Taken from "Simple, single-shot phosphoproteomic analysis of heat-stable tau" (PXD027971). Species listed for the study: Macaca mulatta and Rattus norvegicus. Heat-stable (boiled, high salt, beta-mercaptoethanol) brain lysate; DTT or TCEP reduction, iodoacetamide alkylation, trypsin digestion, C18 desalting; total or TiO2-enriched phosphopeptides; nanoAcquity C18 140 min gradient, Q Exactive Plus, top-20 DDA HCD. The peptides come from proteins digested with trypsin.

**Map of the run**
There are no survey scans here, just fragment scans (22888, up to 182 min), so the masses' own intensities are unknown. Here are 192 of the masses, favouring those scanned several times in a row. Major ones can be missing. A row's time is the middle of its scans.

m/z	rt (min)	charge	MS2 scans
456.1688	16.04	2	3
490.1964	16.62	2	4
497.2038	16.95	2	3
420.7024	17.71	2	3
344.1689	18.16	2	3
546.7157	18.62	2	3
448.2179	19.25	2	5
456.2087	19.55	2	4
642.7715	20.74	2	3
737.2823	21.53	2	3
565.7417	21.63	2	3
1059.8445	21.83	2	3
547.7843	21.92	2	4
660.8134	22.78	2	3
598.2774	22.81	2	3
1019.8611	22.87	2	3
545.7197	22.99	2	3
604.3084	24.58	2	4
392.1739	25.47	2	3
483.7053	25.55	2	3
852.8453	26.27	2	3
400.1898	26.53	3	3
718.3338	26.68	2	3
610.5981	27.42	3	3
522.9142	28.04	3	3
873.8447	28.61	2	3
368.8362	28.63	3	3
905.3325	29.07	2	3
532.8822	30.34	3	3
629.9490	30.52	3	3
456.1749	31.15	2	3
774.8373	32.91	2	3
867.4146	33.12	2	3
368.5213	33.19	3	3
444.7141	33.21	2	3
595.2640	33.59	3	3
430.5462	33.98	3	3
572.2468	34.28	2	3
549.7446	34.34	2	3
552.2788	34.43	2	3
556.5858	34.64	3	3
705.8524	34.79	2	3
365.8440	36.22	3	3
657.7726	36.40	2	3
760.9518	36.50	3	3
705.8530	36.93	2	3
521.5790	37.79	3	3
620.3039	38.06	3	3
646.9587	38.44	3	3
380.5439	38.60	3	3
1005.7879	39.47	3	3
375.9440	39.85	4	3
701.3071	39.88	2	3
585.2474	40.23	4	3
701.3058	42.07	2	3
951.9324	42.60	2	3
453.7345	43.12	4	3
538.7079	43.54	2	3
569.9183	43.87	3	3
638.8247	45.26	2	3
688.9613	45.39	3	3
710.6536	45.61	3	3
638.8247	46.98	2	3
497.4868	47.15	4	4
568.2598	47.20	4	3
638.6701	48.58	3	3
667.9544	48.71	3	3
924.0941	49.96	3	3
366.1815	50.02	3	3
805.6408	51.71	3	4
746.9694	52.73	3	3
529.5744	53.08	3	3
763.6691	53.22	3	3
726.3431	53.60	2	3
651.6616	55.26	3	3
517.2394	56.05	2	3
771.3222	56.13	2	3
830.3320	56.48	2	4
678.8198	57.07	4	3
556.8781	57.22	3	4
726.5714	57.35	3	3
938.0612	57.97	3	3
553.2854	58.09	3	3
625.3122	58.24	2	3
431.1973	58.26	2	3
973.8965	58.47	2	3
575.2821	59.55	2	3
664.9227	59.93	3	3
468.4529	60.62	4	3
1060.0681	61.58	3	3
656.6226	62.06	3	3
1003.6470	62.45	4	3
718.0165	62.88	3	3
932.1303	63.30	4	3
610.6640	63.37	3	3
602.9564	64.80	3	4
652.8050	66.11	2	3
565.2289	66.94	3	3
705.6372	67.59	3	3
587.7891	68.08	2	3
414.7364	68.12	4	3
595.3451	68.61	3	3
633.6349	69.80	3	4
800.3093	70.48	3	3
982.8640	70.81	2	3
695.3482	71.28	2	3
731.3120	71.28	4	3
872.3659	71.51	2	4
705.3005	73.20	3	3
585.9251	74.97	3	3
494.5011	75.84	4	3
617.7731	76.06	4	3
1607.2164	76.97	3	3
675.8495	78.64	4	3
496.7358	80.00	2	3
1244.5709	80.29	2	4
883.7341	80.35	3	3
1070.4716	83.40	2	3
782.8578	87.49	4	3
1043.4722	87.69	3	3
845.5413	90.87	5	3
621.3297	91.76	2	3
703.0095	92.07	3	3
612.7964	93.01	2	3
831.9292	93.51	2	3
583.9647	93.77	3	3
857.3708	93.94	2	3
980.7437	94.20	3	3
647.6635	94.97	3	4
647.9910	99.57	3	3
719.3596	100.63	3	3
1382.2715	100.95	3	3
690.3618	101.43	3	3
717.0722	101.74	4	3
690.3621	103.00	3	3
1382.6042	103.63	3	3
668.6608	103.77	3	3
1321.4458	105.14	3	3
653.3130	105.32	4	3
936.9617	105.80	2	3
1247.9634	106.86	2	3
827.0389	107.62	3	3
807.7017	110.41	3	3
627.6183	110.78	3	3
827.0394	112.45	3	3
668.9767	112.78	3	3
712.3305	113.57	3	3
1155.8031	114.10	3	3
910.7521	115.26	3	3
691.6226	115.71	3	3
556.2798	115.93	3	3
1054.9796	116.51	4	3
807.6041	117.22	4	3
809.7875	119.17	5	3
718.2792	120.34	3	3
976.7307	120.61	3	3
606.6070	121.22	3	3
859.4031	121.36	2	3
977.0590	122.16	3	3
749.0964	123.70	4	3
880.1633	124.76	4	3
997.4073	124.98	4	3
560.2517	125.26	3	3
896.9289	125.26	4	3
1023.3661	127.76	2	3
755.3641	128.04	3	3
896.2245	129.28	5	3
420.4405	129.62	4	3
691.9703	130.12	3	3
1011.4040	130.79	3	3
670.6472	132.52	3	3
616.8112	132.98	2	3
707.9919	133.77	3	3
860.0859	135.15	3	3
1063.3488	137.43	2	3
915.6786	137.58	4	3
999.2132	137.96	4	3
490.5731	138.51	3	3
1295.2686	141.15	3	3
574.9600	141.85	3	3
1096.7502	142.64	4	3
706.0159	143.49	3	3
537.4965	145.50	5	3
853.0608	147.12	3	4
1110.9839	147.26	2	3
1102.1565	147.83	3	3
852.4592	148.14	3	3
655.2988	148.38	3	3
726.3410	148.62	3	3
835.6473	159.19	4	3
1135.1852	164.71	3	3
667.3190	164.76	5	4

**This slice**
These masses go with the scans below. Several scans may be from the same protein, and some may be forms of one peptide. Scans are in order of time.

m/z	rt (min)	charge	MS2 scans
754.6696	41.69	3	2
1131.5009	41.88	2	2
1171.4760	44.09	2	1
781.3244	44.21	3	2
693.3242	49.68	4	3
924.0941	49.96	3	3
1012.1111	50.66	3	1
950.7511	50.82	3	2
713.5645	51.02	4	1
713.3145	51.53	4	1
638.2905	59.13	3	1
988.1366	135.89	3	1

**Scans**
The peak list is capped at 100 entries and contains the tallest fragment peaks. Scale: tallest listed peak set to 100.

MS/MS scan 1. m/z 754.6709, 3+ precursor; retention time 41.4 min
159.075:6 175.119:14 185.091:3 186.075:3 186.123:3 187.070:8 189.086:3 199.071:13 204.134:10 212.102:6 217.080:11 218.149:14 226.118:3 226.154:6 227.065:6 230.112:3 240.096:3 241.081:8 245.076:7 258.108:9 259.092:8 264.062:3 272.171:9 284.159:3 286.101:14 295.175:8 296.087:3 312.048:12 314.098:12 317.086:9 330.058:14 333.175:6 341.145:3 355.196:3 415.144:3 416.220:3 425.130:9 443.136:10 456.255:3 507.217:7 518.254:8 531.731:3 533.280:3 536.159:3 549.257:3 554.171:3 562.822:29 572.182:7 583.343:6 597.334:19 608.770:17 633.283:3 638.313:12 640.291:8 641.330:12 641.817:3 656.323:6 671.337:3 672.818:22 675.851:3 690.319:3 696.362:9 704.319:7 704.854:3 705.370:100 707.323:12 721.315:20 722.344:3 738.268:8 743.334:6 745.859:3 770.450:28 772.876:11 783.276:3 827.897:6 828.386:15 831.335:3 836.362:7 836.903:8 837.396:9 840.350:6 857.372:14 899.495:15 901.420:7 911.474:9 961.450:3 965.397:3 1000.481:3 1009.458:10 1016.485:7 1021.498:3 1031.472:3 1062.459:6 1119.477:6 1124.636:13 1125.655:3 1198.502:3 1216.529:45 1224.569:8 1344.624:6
Possible peptides: {"EDSEEQTVKPGPEEGTSEEGK": "99%"}
Labelled peaks: {"y2-H2O": 186.12, "y2": 204.13, "a2": 217.08, "b2-H2O": 227.07, "b2": 245.08, "b3-H2O": 314.10, "y3": 333.18, "b4-H2O": 443.14, "y10^2": 531.73, "y5": 549.26, "b5-H2O": 572.18, "y12^2": 608.77, "b12-H2O^2": 640.29, "y13^2": 672.82, "y7": 707.32, "y14^2": 722.34, "y15^2": 772.88, "y16-H2O^2": 827.90, "y16-NH3^2": 828.39, "y8": 836.36, "y16^2": 836.90, "b16^2": 857.37, "y17^2": 901.42, "y9": 965.40, "y19^2": 1009.46, "y10": 1062.46, "y11": 1119.48, "y12": 1216.53, "y13": 1344.62}

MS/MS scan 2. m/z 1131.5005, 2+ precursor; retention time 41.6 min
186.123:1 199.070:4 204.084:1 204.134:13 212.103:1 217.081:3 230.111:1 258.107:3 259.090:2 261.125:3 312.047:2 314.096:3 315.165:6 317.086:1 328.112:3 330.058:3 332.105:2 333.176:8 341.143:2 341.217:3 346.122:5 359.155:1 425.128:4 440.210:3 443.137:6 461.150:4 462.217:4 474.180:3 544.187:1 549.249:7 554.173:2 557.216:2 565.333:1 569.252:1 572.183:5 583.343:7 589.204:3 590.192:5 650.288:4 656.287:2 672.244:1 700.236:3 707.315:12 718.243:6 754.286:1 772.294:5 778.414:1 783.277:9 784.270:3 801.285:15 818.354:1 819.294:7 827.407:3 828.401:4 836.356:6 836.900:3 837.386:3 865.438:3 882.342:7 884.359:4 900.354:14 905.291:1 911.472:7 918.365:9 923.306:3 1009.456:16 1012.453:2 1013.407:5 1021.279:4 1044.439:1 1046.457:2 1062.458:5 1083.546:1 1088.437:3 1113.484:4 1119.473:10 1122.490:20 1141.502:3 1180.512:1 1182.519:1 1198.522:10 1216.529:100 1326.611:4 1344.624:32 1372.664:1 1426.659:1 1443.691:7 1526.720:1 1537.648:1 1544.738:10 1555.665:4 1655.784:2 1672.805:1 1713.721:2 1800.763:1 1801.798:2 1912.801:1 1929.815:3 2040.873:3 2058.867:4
Same neutral mass as scan 1, at another charge and at about the same time. Shared peaks include scan 1's y7, y8, y10, y11, y12, y13, y16^2 and y19^2.
Possible peptides: {"EDSEEQTVKPGPEEGTSEEGK": "99%"}
Labelled peaks: {"y2-H2O": 186.12, "y2": 204.13, "int(QT-H2O)": 212.10, "a2": 217.08, "int(QT)": 230.11, "int(EQ)": 258.11, "int(EE)": 259.09, "b3-H2O": 314.10, "y3-H2O": 315.17, "int(SEE-H2O)": 328.11, "b3": 332.11, "y3": 333.18, "int(EQT-H2O)": 341.14, "int(SEE)": 346.12, "int(EQT)": 359.16, "b4-H2O": 443.14, "b4": 461.15, "y4": 462.22, "int(SEEQ)": 474.18, "y5": 549.25, "b5-H2O": 572.18, "b5": 590.19, "y6": 650.29, "b6-H2O": 700.24, "y7": 707.32, "b6": 718.24, "b7-H2O": 801.29, "y8-H2O": 818.35, "b7": 819.29, "y16-NH3^2": 828.40, "y8": 836.36, "y16^2": 836.90, "b8-H2O": 900.35, "b8": 918.37, "y19^2": 1009.46, "y10-H2O": 1044.44, "b9": 1046.46, "y10": 1062.46, "y11": 1119.47, "precursor-H2O^2": 1122.49, "b11-H2O": 1182.52, "y12-H2O": 1198.52, "y12": 1216.53, "y13-H2O": 1326.61, "y13": 1344.62, "y14": 1443.69, "y15-H2O": 1526.72, "b14-H2O": 1537.65, "y15": 1544.74, "b14": 1555.67, "y16-NH3": 1655.78, "y16": 1672.81, "b16": 1713.72, "b17": 1800.76, "b18-NH3": 1912.80, "b18": 1929.82, "b19": 2058.87}

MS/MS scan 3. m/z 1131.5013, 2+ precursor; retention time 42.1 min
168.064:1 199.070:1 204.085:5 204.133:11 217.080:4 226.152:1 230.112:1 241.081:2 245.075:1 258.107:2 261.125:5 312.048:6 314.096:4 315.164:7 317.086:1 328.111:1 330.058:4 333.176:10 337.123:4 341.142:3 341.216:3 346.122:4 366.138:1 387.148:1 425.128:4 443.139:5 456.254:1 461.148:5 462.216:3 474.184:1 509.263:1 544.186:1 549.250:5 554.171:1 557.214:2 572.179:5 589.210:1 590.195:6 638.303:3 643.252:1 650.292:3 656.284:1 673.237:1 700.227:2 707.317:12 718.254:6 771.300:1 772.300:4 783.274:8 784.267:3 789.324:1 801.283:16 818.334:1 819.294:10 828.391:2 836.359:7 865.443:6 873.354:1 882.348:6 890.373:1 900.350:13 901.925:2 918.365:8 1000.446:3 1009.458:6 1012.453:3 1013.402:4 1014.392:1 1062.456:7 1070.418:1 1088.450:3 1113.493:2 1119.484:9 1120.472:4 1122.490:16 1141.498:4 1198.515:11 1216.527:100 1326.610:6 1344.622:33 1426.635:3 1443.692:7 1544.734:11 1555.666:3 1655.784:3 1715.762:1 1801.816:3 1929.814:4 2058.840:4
Same precursor as scan 2. Shared peaks include scan 2's y8, y10, y11, y12, y13, y14, y15 and y19^2.
Possible peptides: {"EDSEEQTVKPGPEEGTSEEGK": "99%"}
Labelled peaks: {"y2": 204.13, "a2": 217.08, "int(KP)": 226.15, "int(QT)": 230.11, "b2": 245.08, "int(EQ)": 258.11, "b3-H2O": 314.10, "y3-H2O": 315.16, "int(SEE-H2O)": 328.11, "y3": 333.18, "int(SEE)": 346.12, "int(EEQ)": 387.15, "b4-H2O": 443.14, "b4": 461.15, "y4": 462.22, "int(SEEQ)": 474.18, "y5": 549.25, "b5-H2O": 572.18, "b5": 590.20, "y6": 650.29, "y7": 707.32, "b6": 718.25, "b7-H2O": 801.28, "b7": 819.29, "y16-NH3^2": 828.39, "y8": 836.36, "a8": 890.37, "b8-H2O": 900.35, "b8": 918.37, "y19-H2O^2": 1000.45, "y19^2": 1009.46, "y10": 1062.46, "y11": 1119.48, "precursor-H2O^2": 1122.49, "y12-H2O": 1198.52, "y12": 1216.53, "y13-H2O": 1326.61, "y13": 1344.62, "b13": 1426.64, "y14": 1443.69, "y15": 1544.73, "b14": 1555.67, "y16-NH3": 1655.78, "b18": 1929.81, "b19": 2058.84}

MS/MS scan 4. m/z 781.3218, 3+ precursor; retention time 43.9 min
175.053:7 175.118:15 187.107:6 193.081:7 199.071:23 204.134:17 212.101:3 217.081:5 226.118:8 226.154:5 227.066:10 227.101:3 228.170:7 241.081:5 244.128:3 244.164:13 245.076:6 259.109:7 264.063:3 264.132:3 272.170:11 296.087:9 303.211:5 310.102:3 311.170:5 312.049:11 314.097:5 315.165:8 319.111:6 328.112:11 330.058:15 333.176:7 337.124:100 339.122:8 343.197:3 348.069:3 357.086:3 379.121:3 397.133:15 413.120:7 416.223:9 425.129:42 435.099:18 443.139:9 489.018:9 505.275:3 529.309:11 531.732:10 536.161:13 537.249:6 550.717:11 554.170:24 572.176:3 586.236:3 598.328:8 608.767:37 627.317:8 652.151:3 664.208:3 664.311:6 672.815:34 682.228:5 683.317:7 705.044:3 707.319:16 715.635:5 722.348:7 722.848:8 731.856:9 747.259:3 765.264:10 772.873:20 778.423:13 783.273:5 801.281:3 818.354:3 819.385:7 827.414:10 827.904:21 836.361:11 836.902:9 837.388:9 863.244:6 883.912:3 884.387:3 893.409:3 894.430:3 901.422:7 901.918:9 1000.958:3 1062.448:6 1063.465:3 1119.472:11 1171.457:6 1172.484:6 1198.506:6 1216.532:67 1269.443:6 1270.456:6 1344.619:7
Against scan 1, this peptide measures about 79.95 Da heavier. Shared peaks include that scan's y12, y12^2, y13, y13^2, y14^2, y15^2, y16^2 and y17^2.
Possible peptides: {"EDS[Phospho]EEQTVKPGPEEGTSEEGK": "99%"}
Labelled peaks: {"y2-NH3": 187.11, "y2": 204.13, "a2": 217.08, "b2-H2O": 227.07, "b2": 245.08, "b3-H3PO4": 314.10, "y3-H2O": 315.17, "y3": 333.18, "b4-H3PO4": 443.14, "y10^2": 531.73, "b5-H3PO4": 572.18, "y12^2": 608.77, "b5-H2O": 652.15, "y13^2": 672.82, "y7": 707.32, "y14^2": 722.35, "y14^2 13C": 722.85, "y15^2": 772.87, "b7-H3PO4": 801.28, "y8-H2O": 818.35, "y16-H2O^2": 827.90, "y8": 836.36, "y16^2": 836.90, "y17^2": 901.42, "y17^2 13C": 901.92, "y10": 1062.45, "y11": 1119.47, "y12": 1216.53, "y13": 1344.62}

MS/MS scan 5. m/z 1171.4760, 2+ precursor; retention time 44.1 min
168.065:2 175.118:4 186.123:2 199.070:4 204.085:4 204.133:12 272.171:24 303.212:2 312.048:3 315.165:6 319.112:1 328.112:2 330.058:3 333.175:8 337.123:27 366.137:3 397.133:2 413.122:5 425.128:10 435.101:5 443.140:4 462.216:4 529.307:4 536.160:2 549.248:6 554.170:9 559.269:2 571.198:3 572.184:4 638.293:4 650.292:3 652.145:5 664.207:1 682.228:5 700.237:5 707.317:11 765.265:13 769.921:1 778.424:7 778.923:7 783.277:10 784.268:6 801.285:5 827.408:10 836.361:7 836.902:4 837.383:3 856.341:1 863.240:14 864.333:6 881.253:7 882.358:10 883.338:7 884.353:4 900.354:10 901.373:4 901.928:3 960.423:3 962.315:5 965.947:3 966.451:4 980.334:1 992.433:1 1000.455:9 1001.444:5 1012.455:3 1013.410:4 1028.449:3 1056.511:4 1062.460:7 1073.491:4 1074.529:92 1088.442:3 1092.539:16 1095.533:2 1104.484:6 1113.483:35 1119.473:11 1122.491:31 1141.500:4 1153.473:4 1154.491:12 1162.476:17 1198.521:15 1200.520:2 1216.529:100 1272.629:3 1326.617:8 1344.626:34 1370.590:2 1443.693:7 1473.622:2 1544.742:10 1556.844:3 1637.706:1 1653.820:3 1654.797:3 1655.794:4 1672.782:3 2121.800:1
Same neutral mass as scan 4, at another charge and at about the same time. The peaks in common include scan 4's y3, y7, y8, y10, y11, y12, y13 and y16^2.
Possible peptides: {"EDS[Phospho]EEQTVKPGPEEGTSEEGK": "90%"}
Labelled peaks: {"y2-H2O": 186.12, "y2": 204.13, "y3-H2O": 315.17, "y3": 333.18, "b4-H3PO4": 443.14, "y4": 462.22, "y5": 549.25, "b5-H3PO4": 572.18, "y6": 650.29, "b5-H2O": 652.15, "b6-H3PO4": 700.24, "y7": 707.32, "b7-H3PO4": 801.29, "y8": 836.36, "y16^2": 836.90, "b7-H2O": 881.25, "b8-H3PO4": 900.35, "y18^2": 965.95, "y18^2 13C": 966.45, "b8-H2O": 980.33, "y19-H3PO4^2": 1000.46, "b9-H3PO4": 1028.45, "y10": 1062.46, "y11": 1119.47, "precursor-H3PO4^2": 1122.49, "precursor-H2O^2": 1162.48, "y12-H2O": 1198.52, "y12": 1216.53, "y13-H2O": 1326.62, "y13": 1344.63, "y14": 1443.69, "y15": 1544.74, "y16-H2O": 1654.80, "y16-NH3": 1655.79, "y16": 1672.78, "b19-NH3": 2121.80}

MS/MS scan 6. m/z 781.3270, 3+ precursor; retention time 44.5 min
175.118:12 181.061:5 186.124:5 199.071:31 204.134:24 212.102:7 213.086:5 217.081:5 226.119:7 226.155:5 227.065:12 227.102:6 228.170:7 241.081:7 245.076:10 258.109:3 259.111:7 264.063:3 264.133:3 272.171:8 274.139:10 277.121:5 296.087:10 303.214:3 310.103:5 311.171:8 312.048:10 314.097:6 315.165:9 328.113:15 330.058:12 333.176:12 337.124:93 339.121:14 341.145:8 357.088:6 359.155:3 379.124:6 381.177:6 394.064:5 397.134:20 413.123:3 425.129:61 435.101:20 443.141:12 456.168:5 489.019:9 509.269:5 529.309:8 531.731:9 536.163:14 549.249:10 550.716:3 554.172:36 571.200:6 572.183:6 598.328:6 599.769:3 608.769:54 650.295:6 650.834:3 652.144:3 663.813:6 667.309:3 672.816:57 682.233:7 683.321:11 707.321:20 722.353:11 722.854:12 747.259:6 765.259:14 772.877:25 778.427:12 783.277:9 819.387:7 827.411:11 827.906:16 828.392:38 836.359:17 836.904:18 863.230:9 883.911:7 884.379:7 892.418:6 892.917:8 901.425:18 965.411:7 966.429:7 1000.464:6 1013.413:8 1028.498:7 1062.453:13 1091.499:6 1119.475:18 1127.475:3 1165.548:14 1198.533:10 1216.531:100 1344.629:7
Same precursor as scan 4. Recurring here: that scan's y12, y12^2, y13, y13^2, y14^2, y15^2, y16^2 and y17^2.
Possible peptides: {"EDS[Phospho]EEQTVKPGPEEGTSEEGK": "99%"}
Labelled peaks: {"y2-H2O": 186.12, "y2": 204.13, "a2": 217.08, "int(KP)": 226.16, "b2-H2O": 227.07, "int(PE)": 227.10, "int(VK)": 228.17, "b2": 245.08, "int(EQ)": 258.11, "b3-H3PO4": 314.10, "y3-H2O": 315.17, "y3": 333.18, "int(EQT-H2O)": 341.15, "int(EQT)": 359.16, "int(PGPE)": 381.18, "b3-H2O": 394.06, "b4-H3PO4": 443.14, "y10^2": 531.73, "y5": 549.25, "b5-H3PO4": 572.18, "y12-H2O^2": 599.77, "y12^2": 608.77, "y6": 650.30, "b5-H2O": 652.14, "y13-H2O^2": 663.81, "y13^2": 672.82, "y7": 707.32, "y14^2": 722.35, "y14^2 13C": 722.85, "y15^2": 772.88, "y16-H2O^2": 827.91, "y16-NH3^2": 828.39, "y8": 836.36, "y16^2": 836.90, "y17-H2O^2": 892.42, "y17-NH3^2": 892.92, "y17^2": 901.43, "y9": 965.41, "y19-H3PO4^2": 1000.46, "y10": 1062.45, "y11": 1119.48, "y12-H2O": 1198.53, "y12": 1216.53, "y13": 1344.63}

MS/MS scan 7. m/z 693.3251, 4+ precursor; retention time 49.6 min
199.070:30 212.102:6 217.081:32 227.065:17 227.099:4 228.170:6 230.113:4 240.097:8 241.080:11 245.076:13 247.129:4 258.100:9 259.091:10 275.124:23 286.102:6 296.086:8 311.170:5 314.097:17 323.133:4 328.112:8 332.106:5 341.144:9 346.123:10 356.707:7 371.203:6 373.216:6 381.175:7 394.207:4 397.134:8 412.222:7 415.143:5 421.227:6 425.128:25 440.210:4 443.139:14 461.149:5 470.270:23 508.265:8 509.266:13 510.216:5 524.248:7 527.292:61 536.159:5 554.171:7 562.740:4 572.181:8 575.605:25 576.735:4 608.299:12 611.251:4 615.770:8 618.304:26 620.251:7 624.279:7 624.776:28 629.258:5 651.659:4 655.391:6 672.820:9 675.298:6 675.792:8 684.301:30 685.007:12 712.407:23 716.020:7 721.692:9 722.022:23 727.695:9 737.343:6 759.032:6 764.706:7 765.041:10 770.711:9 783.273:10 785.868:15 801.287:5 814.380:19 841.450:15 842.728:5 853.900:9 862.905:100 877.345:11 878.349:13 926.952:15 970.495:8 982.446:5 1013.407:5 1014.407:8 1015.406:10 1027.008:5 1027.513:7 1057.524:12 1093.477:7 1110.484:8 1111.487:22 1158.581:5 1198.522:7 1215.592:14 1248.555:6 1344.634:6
Compared with scan 1, the neutral mass is about 508.28 Da heavier. The peaks in common include scan 1's b2. Moved by the same mass: that scan's y2 to 712.41 (y7 here), y3 to 841.45 (y8 here), y5 to 1057.52 (y10 here), y7 to 1215.59 (y12 here), y8 to 1344.63 (y13 here).
Possible peptides: {"EDSEEQTVKPGPEEGTSEEGKGPPTR": "99%"}
Labelled peaks: {"int(QT-H2O)": 212.10, "a2": 217.08, "b2-H2O": 227.07, "int(PE)": 227.10, "int(VK)": 228.17, "int(QT)": 230.11, "int(EE-H2O)": 241.08, "b2": 245.08, "int(EE)": 259.09, "b3-H2O": 314.10, "int(SEE-H2O)": 328.11, "b3": 332.11, "int(SEE)": 346.12, "y7^2": 356.71, "y3": 373.22, "int(PGPE)": 381.18, "y8-H2O^2": 412.22, "y8^2": 421.23, "b4-H2O": 443.14, "b4": 461.15, "y4": 470.27, "int(PGPEE)": 510.22, "y15^3": 524.25, "y5": 527.29, "b5-H2O": 572.18, "y17^3": 575.61, "y12^2": 608.30, "y18^3": 618.30, "y6": 655.39, "y13^2": 672.82, "y20^3": 685.01, "y7": 712.41, "y21^3": 727.70, "y14^2": 737.34, "y22^3": 770.71, "y15^2": 785.87, "b7-H2O": 801.29, "y16^2": 814.38, "y8": 841.45, "y24^3": 842.73, "y17-H2O^2": 853.90, "y17^2": 862.91, "y18^2": 926.95, "y9": 970.50, "y20^2": 1027.01, "y20^2 13C": 1027.51, "y10": 1057.52, "y11": 1158.58, "y12": 1215.59, "y13": 1344.63}

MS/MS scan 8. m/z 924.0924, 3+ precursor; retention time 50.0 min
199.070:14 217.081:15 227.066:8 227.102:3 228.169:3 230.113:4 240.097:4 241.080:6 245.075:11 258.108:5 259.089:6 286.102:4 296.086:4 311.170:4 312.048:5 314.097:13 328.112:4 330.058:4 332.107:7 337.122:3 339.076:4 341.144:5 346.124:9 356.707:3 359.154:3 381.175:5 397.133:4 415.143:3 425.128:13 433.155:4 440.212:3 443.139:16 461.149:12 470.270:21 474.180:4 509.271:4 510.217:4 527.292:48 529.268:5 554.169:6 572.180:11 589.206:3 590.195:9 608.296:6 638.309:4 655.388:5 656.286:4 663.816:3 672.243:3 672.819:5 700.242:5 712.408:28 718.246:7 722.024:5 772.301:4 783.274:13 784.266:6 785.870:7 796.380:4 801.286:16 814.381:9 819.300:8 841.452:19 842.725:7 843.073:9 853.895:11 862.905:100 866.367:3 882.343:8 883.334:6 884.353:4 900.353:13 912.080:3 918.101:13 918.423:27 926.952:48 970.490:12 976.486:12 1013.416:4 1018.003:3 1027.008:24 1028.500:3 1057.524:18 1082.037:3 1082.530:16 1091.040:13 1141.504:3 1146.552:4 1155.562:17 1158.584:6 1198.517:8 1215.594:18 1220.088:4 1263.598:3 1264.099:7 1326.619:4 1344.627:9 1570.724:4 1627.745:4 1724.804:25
Same neutral mass as scan 7, at another charge and at about the same time. Recurring here: scan 7's y12^2, y13, y13^2, y15^2, y16^2, y17^2, y18^2 and y20^2.
Possible peptides: {"EDSEEQTVKPGPEEGTSEEGKGPPTR": "99%"}
Labelled peaks: {"a2": 217.08, "b2-H2O": 227.07, "int(PE)": 227.10, "int(VK)": 228.17, "int(QT)": 230.11, "int(EQ-H2O)": 240.10, "b2": 245.08, "int(EQ)": 258.11, "b3-H2O": 314.10, "int(SEE-H2O)": 328.11, "b3": 332.11, "int(EQT-H2O)": 341.14, "int(SEE)": 346.12, "y7^2": 356.71, "int(EQT)": 359.15, "int(PGPE)": 381.18, "a4": 433.16, "b4-H2O": 443.14, "b4": 461.15, "y4": 470.27, "int(SEEQ)": 474.18, "int(PGPEE)": 510.22, "y5": 527.29, "y10^2": 529.27, "b5-H2O": 572.18, "b5": 590.20, "y12^2": 608.30, "y6": 655.39, "y13-H2O^2": 663.82, "y13^2": 672.82, "b6-H2O": 700.24, "y7": 712.41, "b6": 718.25, "y15^2": 785.87, "b7-H2O": 801.29, "y16^2": 814.38, "b7": 819.30, "y8": 841.45, "y17-H2O^2": 853.90, "y17^2": 862.91, "b8-H2O": 900.35, "precursor-NH3^3": 918.42, "y18^2": 926.95, "y9": 970.49, "y19^2": 976.49, "y20-H2O^2": 1018.00, "y20^2": 1027.01, "y10": 1057.52, "y21-H2O^2": 1082.04, "y21-NH3^2": 1082.53, "y21^2": 1091.04, "y22-H2O^2": 1146.55, "y22^2": 1155.56, "y11": 1158.58, "y12": 1215.59, "y23^2": 1220.09, "y24^2": 1263.60, "y24^2 13C": 1264.10, "y13-H2O": 1326.62, "y13": 1344.63, "y15": 1570.72, "y16": 1627.75, "y17": 1724.80}

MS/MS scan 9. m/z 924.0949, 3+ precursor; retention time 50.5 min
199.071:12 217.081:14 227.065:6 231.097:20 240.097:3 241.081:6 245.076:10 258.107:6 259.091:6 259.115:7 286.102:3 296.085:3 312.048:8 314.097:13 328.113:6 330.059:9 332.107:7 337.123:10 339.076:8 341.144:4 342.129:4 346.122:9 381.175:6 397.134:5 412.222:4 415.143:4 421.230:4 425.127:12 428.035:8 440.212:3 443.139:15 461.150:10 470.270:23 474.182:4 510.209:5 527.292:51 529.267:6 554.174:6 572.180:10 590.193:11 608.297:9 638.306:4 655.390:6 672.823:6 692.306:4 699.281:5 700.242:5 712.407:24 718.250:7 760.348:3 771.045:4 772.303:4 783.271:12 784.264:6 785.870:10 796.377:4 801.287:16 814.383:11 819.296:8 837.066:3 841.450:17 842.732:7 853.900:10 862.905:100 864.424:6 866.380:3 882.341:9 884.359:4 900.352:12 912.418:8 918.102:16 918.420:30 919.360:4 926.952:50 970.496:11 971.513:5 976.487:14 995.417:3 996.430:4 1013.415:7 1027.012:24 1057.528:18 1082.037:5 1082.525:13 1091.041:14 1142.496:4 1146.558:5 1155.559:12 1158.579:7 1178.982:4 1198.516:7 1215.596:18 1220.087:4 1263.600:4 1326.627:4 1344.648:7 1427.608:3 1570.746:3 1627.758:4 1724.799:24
The same precursor as scan 8. Shared peaks include that scan's y17^2, y18^2, y19^2, y20^2, y21^2, y22^2, y23^2 and y24^2.
Possible peptides: {"EDSEEQTVKPGPEEGTSEEGKGPPTR": "99%"}
Labelled peaks: {"a2": 217.08, "b2-H2O": 227.07, "int(EE-CO)": 231.10, "int(EQ-H2O)": 240.10, "int(EE-H2O)": 241.08, "b2": 245.08, "int(EQ)": 258.11, "int(EE)": 259.09, "b3-H2O": 314.10, "int(SEE-H2O)": 328.11, "b3": 332.11, "int(SEE)": 346.12, "int(PGPE)": 381.18, "y8-H2O^2": 412.22, "y8^2": 421.23, "b4-H2O": 443.14, "b4": 461.15, "y4": 470.27, "int(SEEQ)": 474.18, "y5": 527.29, "y10^2": 529.27, "b5-H2O": 572.18, "b5": 590.19, "y12^2": 608.30, "y6": 655.39, "y13^2": 672.82, "b6-H2O": 700.24, "y7": 712.41, "b6": 718.25, "y15^2": 785.87, "b7-H2O": 801.29, "y16^2": 814.38, "b7": 819.30, "y8": 841.45, "y24^3": 842.73, "y17-H2O^2": 853.90, "y17^2": 862.91, "b8-H2O": 900.35, "precursor-H2O^3": 918.10, "precursor-NH3^3": 918.42, "y18^2": 926.95, "y9": 970.50, "y19^2": 976.49, "y20^2": 1027.01, "y10": 1057.53, "y21-H2O^2": 1082.04, "y21-NH3^2": 1082.53, "y21^2": 1091.04, "b22-NH3^2": 1142.50, "y22-H2O^2": 1146.56, "y22^2": 1155.56, "y11": 1158.58, "y12": 1215.60, "y23^2": 1220.09, "y24^2": 1263.60, "y13-H2O": 1326.63, "y13": 1344.65, "y15": 1570.75, "y16": 1627.76, "y17": 1724.80}

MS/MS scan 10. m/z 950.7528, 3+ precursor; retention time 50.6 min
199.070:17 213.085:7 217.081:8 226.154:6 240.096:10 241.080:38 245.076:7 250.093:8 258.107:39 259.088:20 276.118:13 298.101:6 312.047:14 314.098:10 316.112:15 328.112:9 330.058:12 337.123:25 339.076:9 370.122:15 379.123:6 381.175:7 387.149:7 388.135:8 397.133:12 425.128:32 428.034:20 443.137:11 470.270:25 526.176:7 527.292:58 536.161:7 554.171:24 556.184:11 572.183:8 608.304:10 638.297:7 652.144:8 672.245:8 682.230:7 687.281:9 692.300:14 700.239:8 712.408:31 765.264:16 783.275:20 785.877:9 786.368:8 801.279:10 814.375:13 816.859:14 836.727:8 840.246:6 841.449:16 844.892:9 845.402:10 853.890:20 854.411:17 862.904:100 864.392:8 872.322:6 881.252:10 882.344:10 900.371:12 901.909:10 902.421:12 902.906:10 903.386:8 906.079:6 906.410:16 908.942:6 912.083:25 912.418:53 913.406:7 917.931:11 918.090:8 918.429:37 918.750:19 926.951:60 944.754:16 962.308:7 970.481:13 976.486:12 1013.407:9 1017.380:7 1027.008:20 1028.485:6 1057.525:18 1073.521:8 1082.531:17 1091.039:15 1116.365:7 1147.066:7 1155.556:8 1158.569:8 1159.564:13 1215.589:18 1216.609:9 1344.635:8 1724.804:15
Against scan 7, this peptide measures about 79.97 Da heavier. Shared peaks include scan 7's y11, y12, y12^2, y13, y16^2, y17^2, y18^2 and y20^2.
Possible peptides: {"EDS[Phospho]EEQTVKPGPEEGTSEEGKGPPTR": "99%"}
Labelled peaks: {"a2": 217.08, "int(KP)": 226.15, "int(EQ-H2O)": 240.10, "b2": 245.08, "int(EQ)": 258.11, "int(EEG-H2O)": 298.10, "b3-H3PO4": 314.10, "int(EEG)": 316.11, "int(PGPE)": 381.18, "int(EEQ)": 387.15, "b4-H3PO4": 443.14, "y4": 470.27, "y5": 527.29, "b5-H3PO4": 572.18, "y12^2": 608.30, "b5-H2O": 652.14, "b6-H3PO4": 700.24, "y7": 712.41, "b7-H3PO4": 801.28, "y16^2": 814.38, "y8": 841.45, "y17^2": 862.90, "b7-H2O": 881.25, "precursor-H3PO4^3": 918.09, "y18^2": 926.95, "y19^2": 976.49, "y20^2": 1027.01, "y10": 1057.53, "y21-NH3^2": 1082.53, "y21^2": 1091.04, "y22^2": 1155.56, "y11": 1158.57, "y12": 1215.59, "y13": 1344.64, "y17": 1724.80}

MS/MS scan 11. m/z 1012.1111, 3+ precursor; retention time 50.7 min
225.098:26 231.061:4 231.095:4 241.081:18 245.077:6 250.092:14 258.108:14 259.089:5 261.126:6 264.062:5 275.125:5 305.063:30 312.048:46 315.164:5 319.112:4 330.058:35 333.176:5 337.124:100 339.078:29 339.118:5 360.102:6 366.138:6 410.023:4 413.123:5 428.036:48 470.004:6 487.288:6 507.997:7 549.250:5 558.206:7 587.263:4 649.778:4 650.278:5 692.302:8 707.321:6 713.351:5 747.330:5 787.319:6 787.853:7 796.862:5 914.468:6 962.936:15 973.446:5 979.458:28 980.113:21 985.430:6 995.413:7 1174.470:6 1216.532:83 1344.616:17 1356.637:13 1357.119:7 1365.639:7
Relative to scan 6, the neutral mass is about 692.35 Da heavier. Shared peaks include that scan's y3, y5, y7, y12 and y13.
Possible peptides: {"HS[Phospho]PGVSKEDSEEQTVKPGPEEGTSEEGK": "70%", "HSPGVS[Phospho]KEDSEEQTVKPGPEEGTSEEGK": "15%", "HSPGVSKEDS[Phospho]EEQTVKPGPEEGTSEEGK": "5%"}
Labelled peaks, taking the likeliest candidate: {"y5^2": 275.13, "b2": 305.06, "y3-H2O": 315.16, "y3": 333.18, "y5": 549.25, "b5": 558.21, "y7": 707.32, "y14-H2O^2": 713.35, "b14-H3PO4^2": 747.33, "b14-H2O^2": 787.32, "b15-H3PO4^2": 796.86, "precursor-H3PO4^3": 979.46, "y12": 1216.53, "y13": 1344.62, "y26-H2O^2": 1356.64, "y26-NH3^2": 1357.12, "y26^2": 1365.64}

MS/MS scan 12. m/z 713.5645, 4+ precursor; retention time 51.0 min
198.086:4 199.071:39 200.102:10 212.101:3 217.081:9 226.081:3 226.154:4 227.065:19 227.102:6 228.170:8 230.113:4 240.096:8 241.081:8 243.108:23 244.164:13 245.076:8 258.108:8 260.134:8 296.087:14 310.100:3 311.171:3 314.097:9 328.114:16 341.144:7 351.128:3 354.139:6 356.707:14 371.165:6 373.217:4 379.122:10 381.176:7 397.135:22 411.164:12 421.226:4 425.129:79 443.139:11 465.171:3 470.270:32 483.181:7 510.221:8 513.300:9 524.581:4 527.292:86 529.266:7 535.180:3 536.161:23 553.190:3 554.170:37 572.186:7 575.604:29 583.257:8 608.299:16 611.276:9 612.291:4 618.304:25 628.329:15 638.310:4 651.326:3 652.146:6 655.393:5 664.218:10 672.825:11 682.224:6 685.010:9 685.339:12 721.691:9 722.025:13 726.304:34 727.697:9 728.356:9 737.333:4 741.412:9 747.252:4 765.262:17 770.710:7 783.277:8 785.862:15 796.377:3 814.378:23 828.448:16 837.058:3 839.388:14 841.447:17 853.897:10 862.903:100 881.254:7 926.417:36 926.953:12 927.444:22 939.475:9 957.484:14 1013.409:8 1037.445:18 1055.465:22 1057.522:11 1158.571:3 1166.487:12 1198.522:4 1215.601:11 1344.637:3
Possible peptides: {"EDS[Phospho]EEQTVKPGPEEGTSEEGKGPPTR picked at isotope +1": "95%"}
Labelled peaks: {"int(QT-H2O)": 212.10, "a2": 217.08, "int(KP)": 226.15, "b2-H2O": 227.07, "int(PE)": 227.10, "int(VK)": 228.17, "int(QT)": 230.11, "int(EQ-H2O)": 240.10, "b2": 245.08, "int(EQ)": 258.11, "b3-H3PO4": 314.10, "y7^2": 356.71, "y3": 373.22, "int(PGPE)": 381.18, "y8^2": 421.23, "b4-H3PO4": 443.14, "y4": 470.27, "int(PGPEE)": 510.22, "y5": 527.29, "y10^2": 529.27, "b5-H3PO4": 572.19, "y17^3": 575.60, "y12^2": 608.30, "y18^3": 618.30, "y19^3": 651.33, "b5-H2O": 652.15, "y6": 655.39, "y13^2": 672.83, "y20^3": 685.01, "y20^3 13C": 685.34, "y21^3": 727.70, "y22^3": 770.71, "y15^2": 785.86, "y16^2": 814.38, "y8": 841.45, "y17-H2O^2": 853.90, "y17^2": 862.90, "b7-H2O": 881.25, "y18^2": 926.95, "y10": 1057.52, "y11": 1158.57, "y12": 1215.60, "y13": 1344.64}

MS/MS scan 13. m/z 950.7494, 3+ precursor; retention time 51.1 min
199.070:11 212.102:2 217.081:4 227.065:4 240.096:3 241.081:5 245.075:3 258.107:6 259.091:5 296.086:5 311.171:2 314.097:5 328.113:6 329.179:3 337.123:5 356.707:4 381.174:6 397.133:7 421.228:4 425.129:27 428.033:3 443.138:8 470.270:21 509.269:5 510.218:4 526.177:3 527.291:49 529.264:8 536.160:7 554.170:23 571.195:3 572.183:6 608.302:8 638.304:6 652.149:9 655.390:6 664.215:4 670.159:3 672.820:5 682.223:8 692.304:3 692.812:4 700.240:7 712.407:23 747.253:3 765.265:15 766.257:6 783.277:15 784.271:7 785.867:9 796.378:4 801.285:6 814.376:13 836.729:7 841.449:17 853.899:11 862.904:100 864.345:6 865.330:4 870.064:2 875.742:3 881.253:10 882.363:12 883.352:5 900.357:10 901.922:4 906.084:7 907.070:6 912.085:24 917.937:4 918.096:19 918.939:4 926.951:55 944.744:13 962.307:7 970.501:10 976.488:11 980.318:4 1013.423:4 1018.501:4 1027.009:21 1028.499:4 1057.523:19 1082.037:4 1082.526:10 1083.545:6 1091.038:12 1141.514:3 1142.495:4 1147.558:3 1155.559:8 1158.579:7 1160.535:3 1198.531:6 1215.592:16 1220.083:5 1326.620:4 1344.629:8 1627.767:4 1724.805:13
Same precursor as scan 10. The peaks in common include that scan's y16^2, y17, y17^2, y18^2, y19^2, y20^2, y21^2 and y22^2.
Possible peptides: {"EDS[Phospho]EEQTVKPGPEEGTSEEGKGPPTR": "99%"}
Labelled peaks: {"a2": 217.08, "b2-H2O": 227.07, "int(EQ-H2O)": 240.10, "int(EE-H2O)": 241.08, "b2": 245.08, "int(EQ)": 258.11, "int(EE)": 259.09, "int(QTV-H2O)": 311.17, "b3-H3PO4": 314.10, "int(QTV)": 329.18, "y7^2": 356.71, "int(PGPE)": 381.17, "y8^2": 421.23, "b4-H3PO4": 443.14, "y4": 470.27, "int(PGPEE)": 510.22, "y5": 527.29, "y10^2": 529.26, "b5-H3PO4": 572.18, "y12^2": 608.30, "b5-H2O": 652.15, "y6": 655.39, "b5": 670.16, "y13^2": 672.82, "b6-H3PO4": 700.24, "y7": 712.41, "y15^2": 785.87, "b7-H3PO4": 801.29, "y16^2": 814.38, "y8": 841.45, "y17-H2O^2": 853.90, "y17^2": 862.90, "b7-H2O": 881.25, "b8-H3PO4": 900.36, "y18^2": 926.95, "precursor-H2O^3": 944.74, "y19^2": 976.49, "b8-H2O": 980.32, "y20-NH3^2": 1018.50, "y20^2": 1027.01, "y10": 1057.52, "y21-H2O^2": 1082.04, "y21-NH3^2": 1082.53, "y21^2": 1091.04, "y22^2": 1155.56, "y11": 1158.58, "y12": 1215.59, "y23^2": 1220.08, "y13-H2O": 1326.62, "y13": 1344.63, "y17": 1724.81}

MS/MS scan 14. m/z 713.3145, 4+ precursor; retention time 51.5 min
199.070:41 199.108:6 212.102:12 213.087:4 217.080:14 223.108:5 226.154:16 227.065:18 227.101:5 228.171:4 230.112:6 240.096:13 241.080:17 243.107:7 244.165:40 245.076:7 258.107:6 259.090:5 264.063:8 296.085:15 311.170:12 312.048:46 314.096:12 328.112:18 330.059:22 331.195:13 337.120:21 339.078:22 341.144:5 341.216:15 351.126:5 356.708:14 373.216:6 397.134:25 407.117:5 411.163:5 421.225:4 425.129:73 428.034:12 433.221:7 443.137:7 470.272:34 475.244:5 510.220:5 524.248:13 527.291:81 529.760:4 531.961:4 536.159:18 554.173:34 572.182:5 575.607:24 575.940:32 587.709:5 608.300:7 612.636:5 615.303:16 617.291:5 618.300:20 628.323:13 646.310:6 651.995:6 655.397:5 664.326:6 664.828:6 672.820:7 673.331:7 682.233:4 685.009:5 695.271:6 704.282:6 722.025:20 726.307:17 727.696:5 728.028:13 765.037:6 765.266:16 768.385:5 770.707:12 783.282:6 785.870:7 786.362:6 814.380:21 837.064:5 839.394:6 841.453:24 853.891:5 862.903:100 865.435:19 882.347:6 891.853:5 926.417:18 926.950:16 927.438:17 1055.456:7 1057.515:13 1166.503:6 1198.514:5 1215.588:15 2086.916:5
Same neutral mass as scan 13, in a different charge state and at about the same time. The peaks in common include that scan's y10, y12, y12^2, y13^2, y15^2, y16^2, y17^2 and y18^2.
Possible peptides: {"EDS[Phospho]EEQTVKPGPEEGTSEEGKGPPTR": "65%", "EDSEEQT[Phospho]VKPGPEEGTSEEGKGPPTR": "30%"}
Labelled peaks, taking the likeliest candidate: {"a2": 217.08, "b2-H2O": 227.07, "b2": 245.08, "b3-H3PO4": 314.10, "y7^2": 356.71, "y3": 373.22, "y8^2": 421.23, "b4-H3PO4": 443.14, "y4": 470.27, "int(PGPEE)": 510.22, "y15^3": 524.25, "y5": 527.29, "b5-H3PO4": 572.18, "y17^3": 575.61, "y17^3 13C": 575.94, "y12^2": 608.30, "y18^3": 618.30, "y13^2": 672.82, "y20^3": 685.01, "y21^3": 727.70, "y22^3": 770.71, "y15^2": 785.87, "y16^2": 814.38, "y8": 841.45, "y17-H2O^2": 853.89, "y17^2": 862.90, "y18^2": 926.95, "y10": 1057.52, "y12": 1215.59}

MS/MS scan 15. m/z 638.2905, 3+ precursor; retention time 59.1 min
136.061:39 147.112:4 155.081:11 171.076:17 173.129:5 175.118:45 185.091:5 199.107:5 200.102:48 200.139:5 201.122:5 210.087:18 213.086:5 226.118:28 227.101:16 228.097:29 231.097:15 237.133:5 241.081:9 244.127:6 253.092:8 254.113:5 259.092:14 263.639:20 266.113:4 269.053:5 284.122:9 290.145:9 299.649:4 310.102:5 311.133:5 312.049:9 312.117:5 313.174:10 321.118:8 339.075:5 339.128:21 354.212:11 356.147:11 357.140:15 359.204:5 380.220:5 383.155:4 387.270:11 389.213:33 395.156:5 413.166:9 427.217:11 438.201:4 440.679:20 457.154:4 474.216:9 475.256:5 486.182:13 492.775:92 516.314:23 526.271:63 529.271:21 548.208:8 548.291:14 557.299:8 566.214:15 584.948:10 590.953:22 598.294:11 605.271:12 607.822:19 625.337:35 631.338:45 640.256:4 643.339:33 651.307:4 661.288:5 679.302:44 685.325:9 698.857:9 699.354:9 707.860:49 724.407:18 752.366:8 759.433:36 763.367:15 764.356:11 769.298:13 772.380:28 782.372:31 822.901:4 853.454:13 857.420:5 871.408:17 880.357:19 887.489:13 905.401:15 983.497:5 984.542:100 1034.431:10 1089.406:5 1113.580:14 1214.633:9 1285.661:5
Possible peptides: {"TS[Phospho]TEEATEPQKDEVLR": "80%", "T[Phospho]STEEATEPQKDEVLR": "15%"}
Labelled peaks, taking the likeliest candidate: {"b2-H3PO4": 171.08, "y1": 175.12, "b2": 269.05, "int(PQK)": 354.21, "y6^2": 380.22, "y3": 387.27, "y8^2": 492.78, "y4": 516.31, "y9-H2O^2": 548.29, "y9^2": 557.30, "y10^2": 607.82, "y5": 631.34, "y11^2": 643.34, "y12-H2O^2": 698.86, "y12-NH3^2": 699.35, "y12^2": 707.86, "y6": 759.43, "y13-H2O^2": 763.37, "y13^2": 772.38, "y14^2": 822.90, "y15-H3PO4^2": 857.42, "y7": 887.49, "y8": 984.54, "y9": 1113.58, "y10": 1214.63, "y11": 1285.66}

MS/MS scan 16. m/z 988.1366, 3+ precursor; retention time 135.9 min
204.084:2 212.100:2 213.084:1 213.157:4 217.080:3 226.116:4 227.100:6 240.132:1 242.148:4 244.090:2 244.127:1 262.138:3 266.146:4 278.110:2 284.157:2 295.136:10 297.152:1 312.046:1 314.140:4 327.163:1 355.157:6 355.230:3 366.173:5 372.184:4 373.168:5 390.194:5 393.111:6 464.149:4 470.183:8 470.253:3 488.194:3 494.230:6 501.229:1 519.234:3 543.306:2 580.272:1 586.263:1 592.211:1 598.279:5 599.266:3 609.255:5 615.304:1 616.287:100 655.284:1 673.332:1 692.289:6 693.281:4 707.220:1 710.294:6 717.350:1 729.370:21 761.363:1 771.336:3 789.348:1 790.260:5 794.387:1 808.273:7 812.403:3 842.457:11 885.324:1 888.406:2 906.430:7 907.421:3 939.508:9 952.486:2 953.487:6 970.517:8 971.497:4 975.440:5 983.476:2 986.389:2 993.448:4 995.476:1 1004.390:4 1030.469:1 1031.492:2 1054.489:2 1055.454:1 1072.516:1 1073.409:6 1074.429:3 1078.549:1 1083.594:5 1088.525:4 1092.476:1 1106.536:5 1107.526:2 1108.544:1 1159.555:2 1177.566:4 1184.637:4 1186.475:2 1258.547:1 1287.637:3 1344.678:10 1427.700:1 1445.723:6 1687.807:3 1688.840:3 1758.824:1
Possible peptides: {"PQAQDMPVS[Phospho]IAGGQTGC[Carbamidomethyl]TIQLLPEQDK": "95%"}
Labelled peaks: {"b2": 226.12, "int(PE)": 227.10, "int(IQ)": 242.15, "int(QD)": 244.09, "y2-H2O": 244.13, "y2": 262.14, "b3": 297.15, "int(AGGQ)": 314.14, "int(PEQ)": 355.16, "int(IQL)": 355.23, "y3-H2O": 372.18, "y3-NH3": 373.17, "y3": 390.19, "int(PEQD)": 470.18, "y4-H2O": 501.23, "y4": 519.23, "y5-H2O": 598.28, "y5-NH3": 599.27, "y5": 616.29, "y6": 729.37, "y7": 842.46, "y8-NH3": 953.49, "y8": 970.52, "y9": 1083.59, "b12-H3PO4": 1177.57, "y10": 1184.64, "y11": 1344.68, "y15": 1687.81}

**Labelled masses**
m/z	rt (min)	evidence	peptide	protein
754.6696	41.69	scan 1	EDSEEQTVKPGPEEGTSEEGK	Map1a
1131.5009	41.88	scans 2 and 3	EDSEEQTVKPGPEEGTSEEGK	Map1a
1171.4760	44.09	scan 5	EDS[Phospho]EEQTVKPGPEEGTSEEGK	Map1a
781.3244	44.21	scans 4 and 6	EDS[Phospho]EEQTVKPGPEEGTSEEGK	Map1a
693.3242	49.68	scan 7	EDSEEQTVKPGPEEGTSEEGKGPPTR	Map1a
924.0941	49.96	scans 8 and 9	EDSEEQTVKPGPEEGTSEEGKGPPTR	Map1a
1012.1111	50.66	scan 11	HS[Phospho]PGVSKEDSEEQTVKPGPEEGTSEEGK (site uncertain)	Map1a
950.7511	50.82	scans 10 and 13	EDS[Phospho]EEQTVKPGPEEGTSEEGKGPPTR	Map1a
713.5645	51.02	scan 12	EDS[Phospho]EEQTVKPGPEEGTSEEGKGPPTR picked at isotope +1	Map1a
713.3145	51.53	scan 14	EDS[Phospho]EEQTVKPGPEEGTSEEGKGPPTR (site uncertain)	Map1a
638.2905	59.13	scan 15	TS[Phospho]TEEATEPQKDEVLR (site uncertain)	Map1a
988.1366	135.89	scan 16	PQAQDMPVS[Phospho]IAGGQTGC[Carbamidomethyl]TIQLLPEQDK	Map1a

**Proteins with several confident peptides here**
- Scans 1, 2, 3, 4, 5, 6, 7, 8, 9, 10, 11, 12, 13, 14, 15 and 16: 5 peptides of Microtubule-associated protein 1A (Map1a, P34926, Rattus norvegicus). These scans cover residues 1028-1060, 1062-1088 and 1112-1127 of its 2774 residues.